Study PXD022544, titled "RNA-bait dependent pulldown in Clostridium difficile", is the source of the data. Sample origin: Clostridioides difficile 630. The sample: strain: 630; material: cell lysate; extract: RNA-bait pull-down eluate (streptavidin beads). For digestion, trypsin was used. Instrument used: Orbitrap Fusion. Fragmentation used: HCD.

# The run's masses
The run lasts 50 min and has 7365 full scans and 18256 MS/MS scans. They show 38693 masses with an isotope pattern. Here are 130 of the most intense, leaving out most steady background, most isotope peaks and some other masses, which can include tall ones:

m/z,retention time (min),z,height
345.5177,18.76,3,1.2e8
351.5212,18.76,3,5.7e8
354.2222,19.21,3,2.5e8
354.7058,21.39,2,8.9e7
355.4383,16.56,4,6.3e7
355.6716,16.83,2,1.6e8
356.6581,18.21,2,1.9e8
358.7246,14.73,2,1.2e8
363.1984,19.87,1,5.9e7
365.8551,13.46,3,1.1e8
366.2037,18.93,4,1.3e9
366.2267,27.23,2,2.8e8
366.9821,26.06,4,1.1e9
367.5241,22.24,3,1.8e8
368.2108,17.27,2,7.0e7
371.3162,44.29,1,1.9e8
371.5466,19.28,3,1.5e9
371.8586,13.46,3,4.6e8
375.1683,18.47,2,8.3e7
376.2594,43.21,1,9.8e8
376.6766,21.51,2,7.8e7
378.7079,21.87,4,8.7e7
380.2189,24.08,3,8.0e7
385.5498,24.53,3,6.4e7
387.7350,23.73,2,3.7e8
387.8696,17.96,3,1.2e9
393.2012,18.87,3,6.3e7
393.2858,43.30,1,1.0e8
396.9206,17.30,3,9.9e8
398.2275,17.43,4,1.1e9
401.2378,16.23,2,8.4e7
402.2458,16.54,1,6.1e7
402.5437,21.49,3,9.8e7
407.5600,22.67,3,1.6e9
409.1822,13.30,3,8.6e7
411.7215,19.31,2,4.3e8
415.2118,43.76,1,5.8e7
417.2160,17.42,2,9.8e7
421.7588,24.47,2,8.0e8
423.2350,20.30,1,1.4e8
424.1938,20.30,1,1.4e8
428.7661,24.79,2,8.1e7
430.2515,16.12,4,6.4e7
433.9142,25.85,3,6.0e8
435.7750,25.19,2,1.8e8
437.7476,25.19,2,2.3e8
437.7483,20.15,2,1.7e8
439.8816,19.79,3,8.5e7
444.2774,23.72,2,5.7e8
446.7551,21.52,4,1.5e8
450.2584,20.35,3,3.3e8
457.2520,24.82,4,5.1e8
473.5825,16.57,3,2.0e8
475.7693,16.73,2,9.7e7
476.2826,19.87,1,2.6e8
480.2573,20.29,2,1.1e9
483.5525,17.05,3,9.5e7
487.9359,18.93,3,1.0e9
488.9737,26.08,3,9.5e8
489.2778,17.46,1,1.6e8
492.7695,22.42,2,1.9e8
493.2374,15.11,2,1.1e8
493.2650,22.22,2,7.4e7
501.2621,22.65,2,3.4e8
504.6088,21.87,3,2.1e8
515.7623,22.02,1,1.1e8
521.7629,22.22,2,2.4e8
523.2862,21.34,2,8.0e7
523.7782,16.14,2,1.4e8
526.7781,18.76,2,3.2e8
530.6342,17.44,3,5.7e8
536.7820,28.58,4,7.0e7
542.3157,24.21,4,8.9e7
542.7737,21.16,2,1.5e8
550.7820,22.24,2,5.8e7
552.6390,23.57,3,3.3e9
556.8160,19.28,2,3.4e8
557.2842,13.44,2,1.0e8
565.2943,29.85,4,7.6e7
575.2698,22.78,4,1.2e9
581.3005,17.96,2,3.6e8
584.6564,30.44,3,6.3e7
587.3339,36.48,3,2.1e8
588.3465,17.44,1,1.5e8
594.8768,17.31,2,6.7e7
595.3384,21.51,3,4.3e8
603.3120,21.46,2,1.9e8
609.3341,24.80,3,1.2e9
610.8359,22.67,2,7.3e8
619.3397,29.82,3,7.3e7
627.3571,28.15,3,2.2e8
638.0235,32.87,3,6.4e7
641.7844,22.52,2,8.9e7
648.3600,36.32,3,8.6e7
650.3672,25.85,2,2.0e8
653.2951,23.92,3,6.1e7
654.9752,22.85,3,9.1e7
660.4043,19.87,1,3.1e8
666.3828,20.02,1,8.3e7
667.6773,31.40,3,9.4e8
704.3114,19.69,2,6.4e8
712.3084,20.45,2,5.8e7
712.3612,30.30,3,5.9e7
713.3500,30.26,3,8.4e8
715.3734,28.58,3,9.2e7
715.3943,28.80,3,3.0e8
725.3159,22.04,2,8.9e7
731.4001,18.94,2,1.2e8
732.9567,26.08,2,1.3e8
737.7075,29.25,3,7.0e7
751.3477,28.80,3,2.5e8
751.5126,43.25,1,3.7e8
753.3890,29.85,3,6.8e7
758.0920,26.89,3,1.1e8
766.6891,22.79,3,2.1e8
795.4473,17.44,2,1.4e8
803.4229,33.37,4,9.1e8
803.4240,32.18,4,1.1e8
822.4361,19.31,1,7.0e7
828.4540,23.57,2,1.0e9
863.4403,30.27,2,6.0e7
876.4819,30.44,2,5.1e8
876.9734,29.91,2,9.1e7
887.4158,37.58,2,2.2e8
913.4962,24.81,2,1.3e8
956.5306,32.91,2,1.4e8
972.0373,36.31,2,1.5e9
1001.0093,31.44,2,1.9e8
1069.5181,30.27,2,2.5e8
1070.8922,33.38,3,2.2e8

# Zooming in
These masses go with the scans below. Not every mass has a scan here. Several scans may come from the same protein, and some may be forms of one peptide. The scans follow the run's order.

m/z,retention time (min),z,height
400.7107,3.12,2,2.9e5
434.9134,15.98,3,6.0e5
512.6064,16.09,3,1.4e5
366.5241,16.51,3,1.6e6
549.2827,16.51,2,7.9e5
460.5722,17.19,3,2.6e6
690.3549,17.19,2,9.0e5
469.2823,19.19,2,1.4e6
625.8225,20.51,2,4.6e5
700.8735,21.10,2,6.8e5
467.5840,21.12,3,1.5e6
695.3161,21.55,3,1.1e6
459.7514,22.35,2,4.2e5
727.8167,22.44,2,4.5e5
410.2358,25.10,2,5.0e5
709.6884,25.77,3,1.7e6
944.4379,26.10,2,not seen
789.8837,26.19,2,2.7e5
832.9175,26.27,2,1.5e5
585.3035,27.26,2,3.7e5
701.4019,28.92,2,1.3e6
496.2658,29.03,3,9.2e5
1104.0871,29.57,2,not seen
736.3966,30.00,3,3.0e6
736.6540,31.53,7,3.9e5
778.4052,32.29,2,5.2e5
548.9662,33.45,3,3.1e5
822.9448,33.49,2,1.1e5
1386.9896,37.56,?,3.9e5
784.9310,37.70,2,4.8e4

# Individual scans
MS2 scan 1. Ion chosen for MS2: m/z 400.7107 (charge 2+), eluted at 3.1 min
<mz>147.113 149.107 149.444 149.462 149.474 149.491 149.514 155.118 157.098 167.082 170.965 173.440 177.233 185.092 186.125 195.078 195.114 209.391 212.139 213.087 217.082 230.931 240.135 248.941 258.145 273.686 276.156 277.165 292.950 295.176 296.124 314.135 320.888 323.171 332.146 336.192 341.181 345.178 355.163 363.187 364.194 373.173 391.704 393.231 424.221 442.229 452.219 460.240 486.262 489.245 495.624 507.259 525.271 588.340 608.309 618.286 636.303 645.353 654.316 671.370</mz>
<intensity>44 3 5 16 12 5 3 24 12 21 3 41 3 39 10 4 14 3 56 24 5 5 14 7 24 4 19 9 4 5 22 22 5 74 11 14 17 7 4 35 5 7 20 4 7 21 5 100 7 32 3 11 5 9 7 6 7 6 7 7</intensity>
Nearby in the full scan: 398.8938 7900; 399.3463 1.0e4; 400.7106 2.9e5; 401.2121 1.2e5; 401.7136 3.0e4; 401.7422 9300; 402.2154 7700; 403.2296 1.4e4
Assignment: none found

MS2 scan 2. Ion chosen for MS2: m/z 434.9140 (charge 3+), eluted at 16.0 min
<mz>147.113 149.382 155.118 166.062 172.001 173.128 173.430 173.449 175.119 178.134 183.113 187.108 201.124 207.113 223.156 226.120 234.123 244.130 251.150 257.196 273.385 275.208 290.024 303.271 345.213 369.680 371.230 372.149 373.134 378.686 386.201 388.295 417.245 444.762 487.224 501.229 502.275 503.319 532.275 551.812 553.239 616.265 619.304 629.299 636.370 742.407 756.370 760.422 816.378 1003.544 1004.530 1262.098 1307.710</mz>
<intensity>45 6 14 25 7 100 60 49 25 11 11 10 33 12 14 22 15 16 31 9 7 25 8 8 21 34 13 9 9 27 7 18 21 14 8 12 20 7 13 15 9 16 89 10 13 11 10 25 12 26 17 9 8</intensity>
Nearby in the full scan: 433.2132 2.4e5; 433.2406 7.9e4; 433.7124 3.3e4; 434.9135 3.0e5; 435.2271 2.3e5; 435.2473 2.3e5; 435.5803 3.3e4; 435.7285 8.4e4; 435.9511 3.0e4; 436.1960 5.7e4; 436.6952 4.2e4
Assignment: VTVDKEQDIKK (confidence 0.99)
Source protein: Dihydrolipoyl dehydrogenase (acoL, Q18CC1)
Interpreted peaks:
147.113: y1
173.128: a2
183.113: b2-H2O
201.124: b2
257.196: y2-H2O
275.208: y2
373.134: internal EQD
388.295: y3
444.762: y7²⁺
501.229: internal DKEQ
502.275: y8²⁺
503.319: y4
551.812: y9²⁺
742.407: y6-H2O
760.422: y6
1003.544: y8

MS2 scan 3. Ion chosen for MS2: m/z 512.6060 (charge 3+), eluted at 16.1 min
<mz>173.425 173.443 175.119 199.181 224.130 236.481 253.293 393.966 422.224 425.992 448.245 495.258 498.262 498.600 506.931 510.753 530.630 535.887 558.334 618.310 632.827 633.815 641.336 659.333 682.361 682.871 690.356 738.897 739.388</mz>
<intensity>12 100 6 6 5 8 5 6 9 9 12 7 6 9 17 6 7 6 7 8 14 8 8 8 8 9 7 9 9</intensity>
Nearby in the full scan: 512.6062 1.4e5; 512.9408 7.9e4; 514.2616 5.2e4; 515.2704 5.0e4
Assignment: RIAGQDRYQTATR (confidence 0.90)
Source protein: Cell wall protein cwp22 (cwp22, Q183E7)
Interpreted peaks:
175.119: y1
448.245: y4
506.931: precursor-NH3³⁺
633.815: y11²⁺
641.336: b6
690.356: y12²⁺

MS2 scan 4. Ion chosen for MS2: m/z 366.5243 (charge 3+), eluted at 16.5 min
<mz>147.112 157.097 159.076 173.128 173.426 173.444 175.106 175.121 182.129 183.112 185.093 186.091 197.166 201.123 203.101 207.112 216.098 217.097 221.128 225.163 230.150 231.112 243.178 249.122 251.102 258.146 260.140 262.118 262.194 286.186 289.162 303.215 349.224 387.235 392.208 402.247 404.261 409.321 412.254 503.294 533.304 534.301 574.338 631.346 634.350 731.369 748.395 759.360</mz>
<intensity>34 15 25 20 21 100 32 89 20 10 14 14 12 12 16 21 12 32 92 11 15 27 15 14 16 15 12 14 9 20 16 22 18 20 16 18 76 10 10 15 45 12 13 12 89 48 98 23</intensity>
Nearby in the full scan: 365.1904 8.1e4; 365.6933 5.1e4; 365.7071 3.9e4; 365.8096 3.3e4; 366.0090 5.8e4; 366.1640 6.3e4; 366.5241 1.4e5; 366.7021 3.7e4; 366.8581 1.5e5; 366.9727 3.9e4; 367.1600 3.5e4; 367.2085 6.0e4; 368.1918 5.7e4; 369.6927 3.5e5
Assignment: TTFNTETKR (confidence 0.99)
Source protein: Cell wall protein cwp22 (cwp22, Q183E7)
Interpreted peaks:
175.106: a2
175.121: y1
185.093: b2-H2O
203.101: b2
216.098: internal NT
221.128: internal TF-CO
230.150: internal TK
231.112: internal TF-H2O
249.122: internal TF
258.146: y4-H2O²⁺
262.118: internal FN
286.186: y2-NH3
303.215: y2
387.235: y3-NH3
404.261: y3
533.304: y4
634.350: y5
731.369: y6-NH3
748.395: y6

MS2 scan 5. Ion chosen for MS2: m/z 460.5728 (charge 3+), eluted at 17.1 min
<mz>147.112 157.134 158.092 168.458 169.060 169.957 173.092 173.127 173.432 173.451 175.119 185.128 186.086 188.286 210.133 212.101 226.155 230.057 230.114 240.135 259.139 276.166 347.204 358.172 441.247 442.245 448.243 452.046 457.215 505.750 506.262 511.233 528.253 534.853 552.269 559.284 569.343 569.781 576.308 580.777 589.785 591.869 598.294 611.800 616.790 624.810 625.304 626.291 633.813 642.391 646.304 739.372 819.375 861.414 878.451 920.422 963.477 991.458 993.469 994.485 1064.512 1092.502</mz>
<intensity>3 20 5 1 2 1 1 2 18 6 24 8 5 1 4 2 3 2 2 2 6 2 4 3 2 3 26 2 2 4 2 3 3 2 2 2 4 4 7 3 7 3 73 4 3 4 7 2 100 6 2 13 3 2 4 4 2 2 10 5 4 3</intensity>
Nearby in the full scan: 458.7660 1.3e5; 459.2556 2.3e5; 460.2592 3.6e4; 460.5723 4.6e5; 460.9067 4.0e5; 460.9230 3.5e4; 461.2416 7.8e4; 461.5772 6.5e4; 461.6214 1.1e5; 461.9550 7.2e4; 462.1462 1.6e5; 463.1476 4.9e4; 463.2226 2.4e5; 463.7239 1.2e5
Compared with scan 3, this peptide measures about 156.10 Da lighter. Recurring here: that scan's y1, y4 and y11²⁺.
Assignment: IAGQDRYQTATR (confidence 0.99)
Source protein: Cell wall protein cwp22 (cwp22, Q183E7)
Interpreted peaks:
157.134: a2
158.092: y1-NH3
173.092: internal TA
175.119: y1
185.128: b2
186.086: internal GQ
212.101: internal QT-H2O
230.114: internal QT
259.139: y2-NH3
276.166: y2
347.204: y3
448.243: y4
457.215: internal GQDR
505.750: y8²⁺
559.284: y5-NH3
569.781: y9²⁺
576.308: y5
589.785: y10-NH3²⁺
598.294: y10²⁺
624.810: y11-H2O²⁺
625.304: y11-NH3²⁺
633.813: y11²⁺
739.372: y6
878.451: y7-NH3
993.469: y8-NH3

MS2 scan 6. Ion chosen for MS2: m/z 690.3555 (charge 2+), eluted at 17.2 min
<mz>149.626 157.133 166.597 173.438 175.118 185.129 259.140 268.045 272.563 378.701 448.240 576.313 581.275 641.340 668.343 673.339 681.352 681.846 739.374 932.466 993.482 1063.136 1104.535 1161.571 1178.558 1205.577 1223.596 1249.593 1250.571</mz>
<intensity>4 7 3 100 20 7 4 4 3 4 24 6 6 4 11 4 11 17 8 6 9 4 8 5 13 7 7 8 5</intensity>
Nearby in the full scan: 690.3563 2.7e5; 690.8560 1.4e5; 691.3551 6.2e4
Same neutral mass as scan 5, at another charge and at about the same time. Recurring here: that scan's b2, y1, y5 and y6.
Assignment: IAGQDRYQTATR (confidence 0.99)
Source protein: Cell wall protein cwp22 (cwp22, Q183E7)
Interpreted peaks:
157.133: a2
175.118: y1
185.129: b2
259.140: y2-NH3
448.240: y7²⁺
576.313: y5
641.340: b6
681.352: precursor-H2O²⁺
681.846: precursor-NH3²⁺
739.374: y6
932.466: b8
993.482: y8-NH3
1104.535: b10
1178.558: y10-NH3
1205.577: b11
1249.593: y11-NH3

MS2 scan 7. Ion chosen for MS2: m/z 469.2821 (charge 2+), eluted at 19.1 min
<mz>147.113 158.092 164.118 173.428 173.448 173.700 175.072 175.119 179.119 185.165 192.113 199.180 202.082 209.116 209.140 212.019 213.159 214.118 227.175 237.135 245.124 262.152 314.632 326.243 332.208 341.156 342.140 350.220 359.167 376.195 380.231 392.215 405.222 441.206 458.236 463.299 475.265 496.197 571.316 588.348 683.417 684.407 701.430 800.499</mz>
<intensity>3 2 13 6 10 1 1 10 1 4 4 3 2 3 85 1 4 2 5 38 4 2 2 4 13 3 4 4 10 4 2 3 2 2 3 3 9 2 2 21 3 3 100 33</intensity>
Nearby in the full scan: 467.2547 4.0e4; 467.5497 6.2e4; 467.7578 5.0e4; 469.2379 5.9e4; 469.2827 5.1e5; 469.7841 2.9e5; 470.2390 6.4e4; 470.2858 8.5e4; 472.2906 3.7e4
Assignment: HVIIVNSR (confidence 0.99)
Source protein: Cell wall protein cwp22 (cwp22, Q183E7)
Interpreted peaks:
158.092: y1-NH3
175.119: y1
185.165: internal VI-CO
199.180: internal II-CO
202.082: internal NS
209.140: a2
213.159: internal VI
214.118: internal VN
227.175: internal II
237.135: b2
245.124: y2-NH3
262.152: y2
326.243: internal VII
332.208: b3-H2O
350.220: b3
359.167: y3-NH3
376.195: y3
458.236: y4-NH3
463.299: b4
475.265: y4
571.316: y5-NH3
588.348: y5
683.417: y6-H2O
684.407: y6-NH3
701.430: y6
800.499: y7

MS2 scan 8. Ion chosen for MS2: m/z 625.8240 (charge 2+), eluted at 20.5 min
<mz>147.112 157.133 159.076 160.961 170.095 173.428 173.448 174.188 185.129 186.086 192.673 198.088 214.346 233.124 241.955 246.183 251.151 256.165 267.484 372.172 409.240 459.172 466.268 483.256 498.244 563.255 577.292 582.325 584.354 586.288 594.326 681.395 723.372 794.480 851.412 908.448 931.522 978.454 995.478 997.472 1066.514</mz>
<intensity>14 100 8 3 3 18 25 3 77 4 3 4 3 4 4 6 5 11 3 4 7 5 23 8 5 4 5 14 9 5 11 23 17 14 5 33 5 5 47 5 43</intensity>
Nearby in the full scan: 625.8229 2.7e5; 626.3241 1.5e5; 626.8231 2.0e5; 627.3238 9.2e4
Assignment: ALASGQEQGYVK (confidence 0.99)
Source protein: Dihydrolipoyl dehydrogenase (acoL, Q18CC1)
Interpreted peaks:
147.112: y1
157.133: a2
159.076: internal AS
185.129: b2
186.086: internal GQ
246.183: y2
256.165: b3
409.240: y3
466.268: y4
498.244: y9²⁺
577.292: y5-NH3
594.326: y5
723.372: y6
851.412: y7
908.448: y8
978.454: y9-NH3
995.478: y9
1066.514: y10

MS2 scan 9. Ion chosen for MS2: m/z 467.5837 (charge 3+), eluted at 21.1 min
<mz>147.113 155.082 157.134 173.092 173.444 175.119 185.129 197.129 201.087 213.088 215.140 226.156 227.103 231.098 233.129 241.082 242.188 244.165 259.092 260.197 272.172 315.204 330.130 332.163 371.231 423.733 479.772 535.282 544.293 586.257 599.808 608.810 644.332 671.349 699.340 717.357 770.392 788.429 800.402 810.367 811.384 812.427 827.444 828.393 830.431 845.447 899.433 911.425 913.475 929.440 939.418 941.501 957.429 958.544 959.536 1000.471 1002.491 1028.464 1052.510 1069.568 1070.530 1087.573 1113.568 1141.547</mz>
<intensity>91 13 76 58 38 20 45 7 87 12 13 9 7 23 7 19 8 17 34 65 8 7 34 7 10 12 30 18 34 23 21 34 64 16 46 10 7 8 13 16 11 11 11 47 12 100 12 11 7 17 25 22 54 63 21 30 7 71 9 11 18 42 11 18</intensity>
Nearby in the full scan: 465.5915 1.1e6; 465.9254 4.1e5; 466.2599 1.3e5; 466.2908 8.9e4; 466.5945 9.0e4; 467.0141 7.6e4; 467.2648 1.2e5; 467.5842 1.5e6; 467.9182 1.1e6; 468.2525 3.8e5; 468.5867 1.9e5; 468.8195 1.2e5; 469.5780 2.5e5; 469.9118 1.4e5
Assignment: IAEELGNREEIK (confidence 0.99)
Source protein: Cell wall protein cwp22 (cwp22, Q183E7)
Interpreted peaks:
147.113: y1
157.134: a2
173.092: internal AE-CO
185.129: b2
201.087: internal AE
231.098: internal EE-CO
241.082: internal EE-H2O
242.188: y2-H2O
259.092: internal EE
260.197: y2
330.130: internal AEE
371.231: y3-H2O
479.772: y8²⁺
535.282: y9-H2O²⁺
544.293: y9²⁺
599.808: y10-H2O²⁺
608.810: y10²⁺
644.332: y11²⁺
788.429: y6
827.444: y7-H2O
845.447: y7
941.501: y8-NH3
958.544: y8
1069.568: y9-H2O
1087.573: y9
1141.547: b10

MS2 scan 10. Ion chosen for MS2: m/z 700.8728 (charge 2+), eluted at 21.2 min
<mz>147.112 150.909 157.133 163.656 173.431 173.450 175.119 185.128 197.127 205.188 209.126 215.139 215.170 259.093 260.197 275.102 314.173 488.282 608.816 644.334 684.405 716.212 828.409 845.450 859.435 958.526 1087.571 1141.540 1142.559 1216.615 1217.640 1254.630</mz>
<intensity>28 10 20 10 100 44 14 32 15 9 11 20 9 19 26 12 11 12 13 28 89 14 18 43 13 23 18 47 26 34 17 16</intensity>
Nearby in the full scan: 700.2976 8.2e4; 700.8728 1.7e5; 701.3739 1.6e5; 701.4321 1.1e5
The same neutral mass as scan 9, in a different charge state and at about the same time. Shared peaks include that scan's b10, y1, y2, y7, y8, y9, y10²⁺ and y11²⁺.
Assignment: IAEELGNREEIK (confidence 0.99)
Source protein: Cell wall protein cwp22 (cwp22, Q183E7)
Interpreted peaks:
147.112: y1
157.133: a2
185.128: b2
259.093: internal EE
260.197: y2
314.173: b3
608.816: y10²⁺
644.334: y11²⁺
828.409: y7-NH3
845.450: y7
958.526: y8
1087.571: y9
1141.540: b10
1216.615: y10
1254.630: b11

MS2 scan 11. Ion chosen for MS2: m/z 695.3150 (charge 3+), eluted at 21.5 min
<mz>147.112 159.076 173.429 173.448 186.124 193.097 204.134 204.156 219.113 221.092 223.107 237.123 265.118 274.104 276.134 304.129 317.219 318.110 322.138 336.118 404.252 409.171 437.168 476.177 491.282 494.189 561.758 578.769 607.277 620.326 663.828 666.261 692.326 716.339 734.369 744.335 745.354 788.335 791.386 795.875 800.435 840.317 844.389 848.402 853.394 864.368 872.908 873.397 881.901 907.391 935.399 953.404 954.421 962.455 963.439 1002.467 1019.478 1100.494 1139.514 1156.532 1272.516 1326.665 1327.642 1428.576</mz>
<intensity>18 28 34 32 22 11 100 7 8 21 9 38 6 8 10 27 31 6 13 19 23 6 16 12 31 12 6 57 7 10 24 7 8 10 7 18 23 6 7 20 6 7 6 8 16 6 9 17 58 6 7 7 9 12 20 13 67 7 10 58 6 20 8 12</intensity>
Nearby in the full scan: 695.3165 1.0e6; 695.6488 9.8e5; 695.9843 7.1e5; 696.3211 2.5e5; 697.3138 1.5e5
Assignment: GTYGDTYGIHGNNNESSIGK (confidence 0.99)
Source protein: Cell wall protein cwp22 (cwp22, Q183E7)
Interpreted peaks:
147.112: y1
159.076: b2
186.124: y2-H2O
193.097: internal YG-CO
204.134: y2
221.092: internal YG
237.123: internal TY-CO
265.118: internal TY
274.104: internal GDT
304.129: b3-H2O
317.219: y3
322.138: b3
336.118: internal YGD
404.252: y4
437.168: internal TYGD
476.177: b5-H2O
491.282: y5
494.189: b5
578.769: y11²⁺
620.326: y6
663.828: y13²⁺
734.369: y7
745.354: y14²⁺
788.335: b15-H2O²⁺
795.875: y15²⁺
844.389: y16-H2O²⁺
848.402: y8
853.394: y16²⁺
872.908: y17-H2O²⁺
873.397: y17-NH3²⁺
881.901: y17²⁺
954.421: y18-H2O²⁺
962.455: y9
963.439: y18²⁺
1019.478: y10
1139.514: y11-NH3
1156.532: y11

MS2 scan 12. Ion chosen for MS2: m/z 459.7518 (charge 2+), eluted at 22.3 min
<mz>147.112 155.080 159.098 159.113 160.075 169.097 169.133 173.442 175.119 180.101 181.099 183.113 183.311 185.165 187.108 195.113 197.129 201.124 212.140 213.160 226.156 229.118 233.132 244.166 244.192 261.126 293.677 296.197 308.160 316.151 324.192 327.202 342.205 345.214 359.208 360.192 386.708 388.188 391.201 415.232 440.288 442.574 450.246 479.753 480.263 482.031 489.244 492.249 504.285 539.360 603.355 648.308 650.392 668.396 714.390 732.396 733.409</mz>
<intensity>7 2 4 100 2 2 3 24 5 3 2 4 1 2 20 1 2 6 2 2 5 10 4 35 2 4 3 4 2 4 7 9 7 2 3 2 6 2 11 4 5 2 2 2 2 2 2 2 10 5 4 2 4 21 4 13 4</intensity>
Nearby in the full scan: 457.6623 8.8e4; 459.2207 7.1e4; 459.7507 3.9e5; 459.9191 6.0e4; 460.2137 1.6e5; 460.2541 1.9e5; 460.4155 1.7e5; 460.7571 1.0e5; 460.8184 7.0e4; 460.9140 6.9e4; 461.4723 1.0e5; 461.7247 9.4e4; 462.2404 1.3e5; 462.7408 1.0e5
Assignment: SVEVIM[Oxidation]PK (confidence 0.99)
Source protein: Dihydrolipoyl dehydrogenase (acoL, Q18CC1)
Interpreted peaks:
147.112: y1
159.113: a2
169.097: b2-H2O
185.165: internal VI-CO
187.108: b2
201.124: internal VE-CO
213.160: internal VI
226.156: y2-H2O
229.118: internal VE
233.132: internal IM[Oxidation]-CO
244.166: y2
261.126: internal IM[Oxidation]
316.151: b3
324.192: internal EVI-H2O
327.202: y3-CH4SO
342.205: internal EVI
391.201: y3
440.288: y4-CH4SO
504.285: y4
603.355: y5
668.396: y6-CH4SO
714.390: y6-H2O
732.396: y6

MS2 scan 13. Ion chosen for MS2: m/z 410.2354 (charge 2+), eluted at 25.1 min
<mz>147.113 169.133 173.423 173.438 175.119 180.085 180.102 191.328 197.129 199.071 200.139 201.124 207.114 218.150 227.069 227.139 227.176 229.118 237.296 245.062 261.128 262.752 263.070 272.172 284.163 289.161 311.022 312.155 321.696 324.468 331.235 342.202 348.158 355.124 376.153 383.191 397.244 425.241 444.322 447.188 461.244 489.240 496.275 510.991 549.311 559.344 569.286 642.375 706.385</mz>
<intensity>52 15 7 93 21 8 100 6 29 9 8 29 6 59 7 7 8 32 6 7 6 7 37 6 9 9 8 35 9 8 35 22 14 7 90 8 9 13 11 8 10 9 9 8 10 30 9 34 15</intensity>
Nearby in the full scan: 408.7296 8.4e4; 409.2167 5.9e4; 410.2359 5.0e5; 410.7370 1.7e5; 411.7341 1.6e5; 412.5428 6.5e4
Assignment: LM[Oxidation]DILAK (confidence 0.99)
Source protein: Cell wall protein cwp22 (cwp22, Q183E7)
Interpreted peaks:
147.113: y1
197.129: b2-CH4SO
200.139: y2-H2O
201.124: y2-NH3
218.150: y2
261.128: b2
312.155: b3-CH4SO
331.235: y3
342.202: internal DIL
348.158: a3
376.153: b3
425.241: b4-CH4SO
444.322: y4
461.244: a4
489.240: b4
559.344: y5
706.385: y6

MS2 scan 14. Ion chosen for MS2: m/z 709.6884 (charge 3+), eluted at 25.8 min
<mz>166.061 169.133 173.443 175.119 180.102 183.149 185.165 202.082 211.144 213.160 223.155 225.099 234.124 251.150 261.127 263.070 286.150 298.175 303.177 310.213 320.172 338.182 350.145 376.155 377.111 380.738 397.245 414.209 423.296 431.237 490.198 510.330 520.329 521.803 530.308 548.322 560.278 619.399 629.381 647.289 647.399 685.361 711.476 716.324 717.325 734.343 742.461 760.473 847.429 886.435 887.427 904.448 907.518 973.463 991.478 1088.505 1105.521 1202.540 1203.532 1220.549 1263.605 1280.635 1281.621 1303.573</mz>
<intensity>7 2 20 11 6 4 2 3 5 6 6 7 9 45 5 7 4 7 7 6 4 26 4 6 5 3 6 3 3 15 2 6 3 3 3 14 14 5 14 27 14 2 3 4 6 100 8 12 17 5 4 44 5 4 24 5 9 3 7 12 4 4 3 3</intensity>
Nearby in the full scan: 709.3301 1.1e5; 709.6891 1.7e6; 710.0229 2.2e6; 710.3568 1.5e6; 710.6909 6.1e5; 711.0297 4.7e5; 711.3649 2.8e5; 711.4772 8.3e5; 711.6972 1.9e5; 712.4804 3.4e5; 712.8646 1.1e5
Assignment: LHSPIVLM[Oxidation]DNSGLSSEQQR (confidence 0.99)
Source protein: Cell wall protein cwp22 (cwp22, Q183E7)
Interpreted peaks:
175.119: y1
183.149: internal PI-CO
185.165: internal IV-CO
202.082: internal NS
211.144: internal PI
213.160: internal IV
223.155: a2
225.099: internal HS
251.150: b2
261.127: internal LM[Oxidation]
263.070: internal M[Oxidation]D
286.150: y2-NH3
298.175: internal SPI
303.177: y2
310.213: internal PIV
320.172: b3-H2O
338.182: b3
376.155: internal LM[Oxidation]D
377.111: internal M[Oxidation]DN
380.738: b7²⁺
397.245: internal SPIV
414.209: y3-NH3
423.296: internal PIVL
431.237: y3
490.198: internal LM[Oxidation]DN
520.329: a5
530.308: b5-H2O
548.322: b5
560.278: y4
629.381: b6-H2O
685.361: internal PIVLM[Oxidation]D
716.324: y6-H2O
717.325: y6-NH3
734.343: y6
742.461: b7-H2O
760.473: b7
847.429: y7
886.435: y8-H2O
887.427: y8-NH3
904.448: y8
907.518: b8
973.463: y9-H2O
991.478: y9
1088.505: y10-NH3
1105.521: y10
1202.540: y11-H2O
1203.532: y11-NH3
1220.549: y11
1263.605: b12-NH3
1280.635: b12

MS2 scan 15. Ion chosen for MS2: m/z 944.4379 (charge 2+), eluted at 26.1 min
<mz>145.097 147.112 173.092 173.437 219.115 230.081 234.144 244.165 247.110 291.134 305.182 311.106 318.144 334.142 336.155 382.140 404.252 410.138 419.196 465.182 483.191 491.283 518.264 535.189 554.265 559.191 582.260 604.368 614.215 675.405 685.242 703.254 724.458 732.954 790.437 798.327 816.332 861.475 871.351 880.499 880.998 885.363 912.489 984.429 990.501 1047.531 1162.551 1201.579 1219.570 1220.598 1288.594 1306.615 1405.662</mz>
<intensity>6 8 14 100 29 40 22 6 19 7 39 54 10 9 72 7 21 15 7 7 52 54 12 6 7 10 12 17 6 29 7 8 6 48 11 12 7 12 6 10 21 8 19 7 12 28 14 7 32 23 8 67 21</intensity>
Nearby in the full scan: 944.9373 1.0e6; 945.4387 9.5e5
Assignment: TAYM[Oxidation]VSGN[Deamidated]GEADALSVASK (confidence 0.99)
Source protein: Cell wall protein cwp22 (cwp22, Q183E7)
Interpreted peaks:
145.097: a2
147.112: y1
173.092: b2
219.115: internal M[Oxidation]V-CO
234.144: y2
247.110: internal M[Oxidation]V
305.182: y3
311.106: internal YM[Oxidation]
318.144: b3-H2O
334.142: internal M[Oxidation]VS
336.155: b3
382.140: internal AYM[Oxidation]
404.252: y4
419.196: b4-CH4SO
465.182: b4-H2O
483.191: b4
491.283: y5
518.264: b5-CH4SO
554.265: a5
582.260: b5
604.368: y6
675.405: y7
790.437: y8
861.475: y9
990.501: y10
1047.531: y11
1162.551: y12
1201.579: y13-H2O
1219.570: y13
1288.594: y14-H2O
1306.615: y14
1405.662: y15

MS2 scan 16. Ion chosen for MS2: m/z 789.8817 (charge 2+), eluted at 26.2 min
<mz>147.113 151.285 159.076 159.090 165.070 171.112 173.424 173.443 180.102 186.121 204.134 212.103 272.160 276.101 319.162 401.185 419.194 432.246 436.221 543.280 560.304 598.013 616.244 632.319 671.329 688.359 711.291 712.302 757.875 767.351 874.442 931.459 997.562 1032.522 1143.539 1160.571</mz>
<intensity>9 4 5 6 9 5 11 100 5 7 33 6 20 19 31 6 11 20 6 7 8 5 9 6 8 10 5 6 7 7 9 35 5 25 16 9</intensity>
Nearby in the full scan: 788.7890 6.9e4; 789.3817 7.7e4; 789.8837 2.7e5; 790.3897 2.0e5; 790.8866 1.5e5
Assignment: TGIM[Oxidation]QTGWQQIDGK (confidence 0.99)
Source protein: Cell wall protein cwp22 (cwp22, Q183E7)
Interpreted peaks:
147.113: y1
159.076: b2
159.090: W immonium
171.112: internal GI
204.134: y2
272.160: b3
276.101: internal M[Oxidation]Q
319.162: y3
401.185: b4-H2O
419.194: b4
432.246: y4
543.280: y5-NH3
560.304: y5
671.329: y6-NH3
688.359: y6
874.442: y7
931.459: y8
1143.539: y10-NH3
1160.571: y10

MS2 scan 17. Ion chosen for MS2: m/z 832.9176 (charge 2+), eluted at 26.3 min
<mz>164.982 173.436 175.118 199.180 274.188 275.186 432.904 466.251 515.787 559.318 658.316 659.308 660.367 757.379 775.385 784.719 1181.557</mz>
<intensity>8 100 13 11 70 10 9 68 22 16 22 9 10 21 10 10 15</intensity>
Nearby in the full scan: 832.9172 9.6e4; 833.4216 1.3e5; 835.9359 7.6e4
Assignment: not identified

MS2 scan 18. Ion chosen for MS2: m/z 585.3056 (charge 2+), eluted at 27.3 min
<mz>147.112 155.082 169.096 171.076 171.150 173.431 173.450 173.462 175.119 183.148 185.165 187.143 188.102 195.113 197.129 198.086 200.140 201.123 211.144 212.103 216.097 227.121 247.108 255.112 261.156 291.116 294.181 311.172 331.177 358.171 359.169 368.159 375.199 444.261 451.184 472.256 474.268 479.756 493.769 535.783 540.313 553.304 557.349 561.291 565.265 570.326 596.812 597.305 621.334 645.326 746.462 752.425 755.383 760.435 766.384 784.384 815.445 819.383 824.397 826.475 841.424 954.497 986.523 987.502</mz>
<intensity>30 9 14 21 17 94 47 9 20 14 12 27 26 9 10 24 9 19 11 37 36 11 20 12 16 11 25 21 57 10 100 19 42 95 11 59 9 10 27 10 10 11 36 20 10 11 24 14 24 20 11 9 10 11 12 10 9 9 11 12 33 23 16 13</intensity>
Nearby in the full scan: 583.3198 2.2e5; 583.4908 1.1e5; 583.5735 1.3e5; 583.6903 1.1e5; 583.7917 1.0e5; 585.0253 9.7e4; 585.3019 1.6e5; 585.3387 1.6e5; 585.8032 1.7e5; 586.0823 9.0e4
Assignment: NTLGYFVNNK (confidence 0.90)
Source protein: Cell wall protein cwp22 (cwp22, Q183E7)
Interpreted peaks:
147.112: y1
188.102: a2
198.086: b2-H2O
216.097: b2
261.156: y2
311.172: y5²⁺
358.171: y3-NH3
368.159: internal GYF
375.199: y3
474.268: y4
621.334: y5
784.384: y6
824.397: y7-NH3
841.424: y7
954.497: y8

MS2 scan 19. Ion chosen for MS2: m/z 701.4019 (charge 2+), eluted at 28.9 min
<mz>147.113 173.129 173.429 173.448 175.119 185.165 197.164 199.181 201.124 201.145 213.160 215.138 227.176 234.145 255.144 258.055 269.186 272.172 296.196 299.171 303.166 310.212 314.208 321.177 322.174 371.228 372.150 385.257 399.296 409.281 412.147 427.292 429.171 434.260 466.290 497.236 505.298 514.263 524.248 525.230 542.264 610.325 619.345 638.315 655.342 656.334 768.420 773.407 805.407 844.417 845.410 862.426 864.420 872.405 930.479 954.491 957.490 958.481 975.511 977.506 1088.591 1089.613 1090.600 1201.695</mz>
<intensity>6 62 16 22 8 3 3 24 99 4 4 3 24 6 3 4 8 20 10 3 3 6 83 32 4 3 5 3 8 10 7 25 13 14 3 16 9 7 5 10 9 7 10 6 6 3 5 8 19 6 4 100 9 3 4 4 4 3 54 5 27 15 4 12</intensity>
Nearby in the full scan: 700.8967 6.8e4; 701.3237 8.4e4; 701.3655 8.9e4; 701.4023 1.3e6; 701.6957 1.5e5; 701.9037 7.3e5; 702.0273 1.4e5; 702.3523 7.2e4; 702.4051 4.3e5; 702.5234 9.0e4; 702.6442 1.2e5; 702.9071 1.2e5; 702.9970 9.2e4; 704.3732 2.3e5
Assignment: TVILIGGENAISSK (confidence 0.99)
Source protein: Cell wall protein cwp22 (cwp22, Q183E7)
Interpreted peaks:
147.113: y1
173.129: a2
185.165: internal VI-CO
199.181: internal IL-CO
201.124: b2
213.160: internal VI
227.176: internal IL
234.145: y2
296.196: b3-H2O
299.171: internal NAI
303.166: y3-H2O
314.208: b3
321.177: y3
372.150: internal GENA
399.296: a4
409.281: b4-H2O
427.292: b4
434.260: y4
505.298: y5
619.345: y6
805.407: y8
844.417: y9-H2O
862.426: y9
958.481: y10-NH3
975.511: y10
1088.591: y11

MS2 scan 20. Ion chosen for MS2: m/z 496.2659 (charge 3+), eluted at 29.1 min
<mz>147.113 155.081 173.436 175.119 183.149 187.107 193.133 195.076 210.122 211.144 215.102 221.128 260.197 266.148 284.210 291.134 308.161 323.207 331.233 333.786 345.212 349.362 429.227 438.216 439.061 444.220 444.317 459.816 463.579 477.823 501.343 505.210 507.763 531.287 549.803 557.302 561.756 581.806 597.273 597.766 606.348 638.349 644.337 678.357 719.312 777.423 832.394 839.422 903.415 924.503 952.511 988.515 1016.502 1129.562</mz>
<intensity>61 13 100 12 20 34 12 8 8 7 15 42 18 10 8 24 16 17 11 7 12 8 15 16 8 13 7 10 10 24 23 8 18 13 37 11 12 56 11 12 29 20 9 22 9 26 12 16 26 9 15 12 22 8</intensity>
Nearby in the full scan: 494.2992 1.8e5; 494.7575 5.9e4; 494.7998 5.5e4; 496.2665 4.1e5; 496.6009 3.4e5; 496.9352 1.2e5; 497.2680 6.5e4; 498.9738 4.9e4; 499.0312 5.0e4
Assignment: NPLGDRWM[Oxidation]GLALK (confidence 0.99)
Source protein: Cell wall protein cwp22 (cwp22, Q183E7)
Interpreted peaks:
147.113: y1
195.076: b2-NH3
260.197: y2
308.161: b3-NH3
331.233: y3
444.317: y4
501.343: y5
549.803: y10-CH4SO²⁺
581.806: y10²⁺
606.348: y11-CH4SO²⁺
638.349: y11²⁺
678.357: y12-NH3²⁺
839.422: b7

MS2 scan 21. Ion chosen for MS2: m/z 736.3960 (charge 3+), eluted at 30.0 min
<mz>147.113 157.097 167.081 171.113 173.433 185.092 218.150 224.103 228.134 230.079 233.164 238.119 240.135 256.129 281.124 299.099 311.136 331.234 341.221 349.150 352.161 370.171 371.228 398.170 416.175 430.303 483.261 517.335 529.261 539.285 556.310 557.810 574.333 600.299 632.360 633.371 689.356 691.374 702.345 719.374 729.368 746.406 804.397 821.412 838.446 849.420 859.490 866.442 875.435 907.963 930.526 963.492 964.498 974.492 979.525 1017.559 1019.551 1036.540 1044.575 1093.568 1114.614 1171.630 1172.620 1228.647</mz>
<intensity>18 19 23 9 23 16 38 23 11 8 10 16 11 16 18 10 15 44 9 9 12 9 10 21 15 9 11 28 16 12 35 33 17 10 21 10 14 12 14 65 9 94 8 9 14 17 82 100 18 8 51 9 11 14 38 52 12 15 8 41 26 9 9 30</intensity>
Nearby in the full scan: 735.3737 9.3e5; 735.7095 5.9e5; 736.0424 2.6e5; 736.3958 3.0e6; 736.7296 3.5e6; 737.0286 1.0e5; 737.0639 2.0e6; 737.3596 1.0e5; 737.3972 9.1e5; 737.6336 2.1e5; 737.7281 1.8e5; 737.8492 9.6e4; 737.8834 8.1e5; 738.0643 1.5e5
Assignment: KLENAYFIGGPSAINDSVIAK (confidence 0.99)
Source protein: Cell wall protein cwp22 (cwp22, Q183E7)
Interpreted peaks:
147.113: y1
157.097: internal PS-CO
167.081: internal PS-H2O
171.113: internal IG
185.092: internal PS
218.150: y2
228.134: internal IN
230.079: internal ND
238.119: internal PSA-H2O
256.129: internal PSA
331.234: y3
349.150: internal NAY
371.228: b3
416.175: internal NDSV
430.303: y4
517.335: y5
539.285: b5-NH3
556.310: b5
557.810: y11²⁺
632.360: y6
691.374: a6
702.345: b6-NH3
719.374: b6
746.406: y7
838.446: a7
849.420: b7-NH3
859.490: y8
866.442: b7
930.526: y9
974.492: y19-H2O²⁺
979.525: b8
1017.559: y10
1036.540: b9
1093.568: b10
1114.614: y11
1171.630: y12
1172.620: b11-H2O
1228.647: y13

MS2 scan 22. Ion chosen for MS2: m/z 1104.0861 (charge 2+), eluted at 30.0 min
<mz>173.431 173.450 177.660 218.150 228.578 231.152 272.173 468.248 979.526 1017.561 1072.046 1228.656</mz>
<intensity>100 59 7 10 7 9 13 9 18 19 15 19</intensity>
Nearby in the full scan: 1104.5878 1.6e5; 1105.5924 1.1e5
The same neutral mass as scan 21, at another charge and at about the same time. Shared peaks include that scan's b8, y2, y10 and y13.
Assignment: KLENAYFIGGPSAINDSVIAK (confidence 0.60)
Source protein: Cell wall protein cwp22 (cwp22, Q183E7), if the peptide is right
Interpreted peaks:
218.150: y2
468.248: b4-NH3
979.526: b8
1017.561: y10
1228.656: y13

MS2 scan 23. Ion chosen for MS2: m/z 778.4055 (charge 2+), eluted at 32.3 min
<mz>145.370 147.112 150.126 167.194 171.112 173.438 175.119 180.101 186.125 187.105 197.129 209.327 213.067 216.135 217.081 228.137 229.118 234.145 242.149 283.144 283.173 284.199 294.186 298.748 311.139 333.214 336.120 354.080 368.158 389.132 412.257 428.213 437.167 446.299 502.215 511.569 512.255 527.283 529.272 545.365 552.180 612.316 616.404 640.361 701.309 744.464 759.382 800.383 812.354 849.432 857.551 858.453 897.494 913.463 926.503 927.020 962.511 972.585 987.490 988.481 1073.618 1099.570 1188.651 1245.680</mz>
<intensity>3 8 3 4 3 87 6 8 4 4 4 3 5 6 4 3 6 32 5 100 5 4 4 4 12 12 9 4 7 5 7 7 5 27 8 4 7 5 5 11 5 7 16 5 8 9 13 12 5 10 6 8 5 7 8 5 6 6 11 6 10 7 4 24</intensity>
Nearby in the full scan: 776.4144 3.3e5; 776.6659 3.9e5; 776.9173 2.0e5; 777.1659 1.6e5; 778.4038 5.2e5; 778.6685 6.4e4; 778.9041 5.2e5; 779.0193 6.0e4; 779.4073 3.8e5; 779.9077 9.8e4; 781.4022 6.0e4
Assignment: FYGDTDLQAVLVSK (confidence 0.99)
Source protein: Cell wall protein cwp22 (cwp22, Q183E7)
Interpreted peaks:
147.112: y1
171.112: internal AV
216.135: y2-H2O
217.081: internal DT
229.118: internal DL
234.145: y2
242.149: internal LQ
283.144: a2
284.199: internal AVL
311.139: b2
333.214: y3
336.120: internal YGD
368.158: b3
389.132: internal GDTD
412.257: internal LQAV
428.213: internal DLQA
437.167: internal YGDT
446.299: y4
545.365: y5
616.404: y6
744.464: y7
812.354: b7
857.551: y8
972.585: y9
1073.618: y10
1188.651: y11
1245.680: y12

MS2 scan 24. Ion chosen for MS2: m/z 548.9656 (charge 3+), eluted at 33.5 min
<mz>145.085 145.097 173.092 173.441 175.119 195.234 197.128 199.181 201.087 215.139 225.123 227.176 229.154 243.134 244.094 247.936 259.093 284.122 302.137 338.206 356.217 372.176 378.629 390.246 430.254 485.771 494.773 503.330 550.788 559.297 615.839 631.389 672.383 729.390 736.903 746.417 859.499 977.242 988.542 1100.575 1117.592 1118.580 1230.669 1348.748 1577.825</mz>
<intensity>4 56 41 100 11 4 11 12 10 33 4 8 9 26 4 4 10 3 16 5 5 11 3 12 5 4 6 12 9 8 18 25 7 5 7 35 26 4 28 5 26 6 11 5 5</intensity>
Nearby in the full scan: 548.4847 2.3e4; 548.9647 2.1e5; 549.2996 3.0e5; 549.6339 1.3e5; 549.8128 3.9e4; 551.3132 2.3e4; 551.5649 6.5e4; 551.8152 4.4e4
Assignment: TAEILEEIDQLSKR (confidence 0.99)
Source protein: Dihydrolipoyl dehydrogenase (acoL, Q18CC1)
Interpreted peaks:
145.097: a2
173.092: b2
175.119: y1
199.181: internal IL-CO
201.087: internal AE
215.139: internal EI-CO
225.123: internal EI-H2O
227.176: internal IL
243.134: internal EI
244.094: internal DQ
259.093: internal EE
284.122: b3-H2O
302.137: b3
338.206: internal EIL-H2O
356.217: internal EIL
372.176: internal LEE
390.246: y3
430.254: y7²⁺
485.771: y8-H2O²⁺
494.773: y8²⁺
503.330: y4
550.788: y9-NH3²⁺
559.297: y9²⁺
615.839: y10²⁺
631.389: y5
672.383: y11²⁺
729.390: y6-NH3
736.903: y12²⁺
746.417: y6
859.499: y7
988.542: y8
1117.592: y9
1230.669: y10

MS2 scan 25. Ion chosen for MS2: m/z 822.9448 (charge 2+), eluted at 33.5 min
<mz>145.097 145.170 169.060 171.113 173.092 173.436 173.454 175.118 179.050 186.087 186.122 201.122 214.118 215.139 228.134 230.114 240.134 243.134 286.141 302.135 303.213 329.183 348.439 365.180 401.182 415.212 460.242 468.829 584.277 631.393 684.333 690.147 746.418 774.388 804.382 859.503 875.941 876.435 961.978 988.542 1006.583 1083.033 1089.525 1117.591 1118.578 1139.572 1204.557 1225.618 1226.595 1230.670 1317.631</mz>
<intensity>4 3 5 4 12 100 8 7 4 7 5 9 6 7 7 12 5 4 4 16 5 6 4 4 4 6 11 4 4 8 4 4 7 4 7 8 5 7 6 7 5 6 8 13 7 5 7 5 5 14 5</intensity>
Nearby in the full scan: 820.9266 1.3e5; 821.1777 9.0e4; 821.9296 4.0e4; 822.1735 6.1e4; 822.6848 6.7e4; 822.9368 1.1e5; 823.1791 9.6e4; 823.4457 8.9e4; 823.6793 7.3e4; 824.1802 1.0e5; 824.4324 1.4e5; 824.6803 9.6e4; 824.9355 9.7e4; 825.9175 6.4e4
Same neutral mass as scan 24, at another charge and at about the same time. Shared peaks include that scan's b3, y1, y5, y6, y7, y8, y9 and y10.
Assignment: TAEILEEIDQLSKR (confidence 0.99)
Source protein: Dihydrolipoyl dehydrogenase (acoL, Q18CC1)
Interpreted peaks:
145.097: a2
173.092: b2
175.118: y1
302.135: b3
303.213: y2
329.183: internal QLS
415.212: b4
631.393: y5
746.418: y6
859.503: y7
988.542: y8
1117.591: y9
1230.670: y10

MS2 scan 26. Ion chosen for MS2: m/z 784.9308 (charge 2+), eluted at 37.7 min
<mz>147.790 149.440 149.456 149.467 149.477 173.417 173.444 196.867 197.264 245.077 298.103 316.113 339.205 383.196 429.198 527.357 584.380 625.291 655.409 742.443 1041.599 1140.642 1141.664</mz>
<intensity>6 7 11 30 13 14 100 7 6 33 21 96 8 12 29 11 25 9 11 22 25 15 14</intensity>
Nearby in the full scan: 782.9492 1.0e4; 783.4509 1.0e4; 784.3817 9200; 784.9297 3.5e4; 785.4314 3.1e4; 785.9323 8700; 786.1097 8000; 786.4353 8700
Assignment: [Acetyl]-SDALVDALSAGPLAVK (confidence 0.85)
Source protein: Cell wall protein cwp22 (cwp22, Q183E7)
Interpreted peaks:
245.077: b2
298.103: b3-H2O
316.113: b3
339.205: internal AGPL
429.198: b4
527.357: y5
584.380: y6
625.291: b6-H2O
655.409: y7
742.443: y8
1041.599: y11
1140.642: y12

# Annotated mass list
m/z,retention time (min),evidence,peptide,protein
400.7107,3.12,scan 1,no label,-
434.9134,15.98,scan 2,VTVDKEQDIKK,acoL
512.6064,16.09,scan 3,RIAGQDRYQTATR,cwp22
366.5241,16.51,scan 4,TTFNTETKR,cwp22
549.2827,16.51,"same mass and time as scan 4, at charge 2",TTFNTETKR,cwp22
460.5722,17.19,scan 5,IAGQDRYQTATR,cwp22
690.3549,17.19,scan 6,IAGQDRYQTATR,cwp22
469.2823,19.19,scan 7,HVIIVNSR,cwp22
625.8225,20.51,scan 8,ALASGQEQGYVK,acoL
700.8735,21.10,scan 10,IAEELGNREEIK,cwp22
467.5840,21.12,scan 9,IAEELGNREEIK,cwp22
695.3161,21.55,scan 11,GTYGDTYGIHGNNNESSIGK,cwp22
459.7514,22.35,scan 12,SVEVIM[Oxidation]PK,acoL
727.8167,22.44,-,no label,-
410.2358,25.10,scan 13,LM[Oxidation]DILAK,cwp22
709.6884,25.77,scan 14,LHSPIVLM[Oxidation]DNSGLSSEQQR,cwp22
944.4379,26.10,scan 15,TAYM[Oxidation]VSGN[Deamidated]GEADALSVASK,cwp22
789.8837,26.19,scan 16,TGIM[Oxidation]QTGWQQIDGK,cwp22
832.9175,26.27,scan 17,no label,-
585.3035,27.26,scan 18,NTLGYFVNNK,cwp22
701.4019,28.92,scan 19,TVILIGGENAISSK,cwp22
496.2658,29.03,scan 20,NPLGDRWM[Oxidation]GLALK,cwp22
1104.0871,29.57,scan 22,KLENAYFIGGPSAINDSVIAK (uncertain),"cwp22, if the peptide is right"
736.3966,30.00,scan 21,KLENAYFIGGPSAINDSVIAK,cwp22
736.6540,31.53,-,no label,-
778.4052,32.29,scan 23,FYGDTDLQAVLVSK,cwp22
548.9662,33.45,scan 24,TAEILEEIDQLSKR,acoL
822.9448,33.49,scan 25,TAEILEEIDQLSKR,acoL
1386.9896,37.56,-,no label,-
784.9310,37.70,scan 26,[Acetyl]-SDALVDALSAGPLAVK,cwp22

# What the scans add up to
- Scans 2, 8, 12, 24 and 25: 4 peptides of Dihydrolipoyl dehydrogenase (acoL, Q18CC1). These scans cover residues 2-9, 175-188, 192-202 and 494-505 of its 576 residues.
- Scans 3, 4, 5, 6, 7, 9, 10, 11, 13, 14, 15, 16, 18, 19, 20, 21, 23 and 26: 16 peptides of Cell wall protein cwp22 (cwp22, Q183E7). These scans cover residues 32-39, 41-50, 94-126, 292-305, 416-429, 436-487, 515-535, 565-613 and 638-644 of its 644 residues. Scan 22 may belong here too.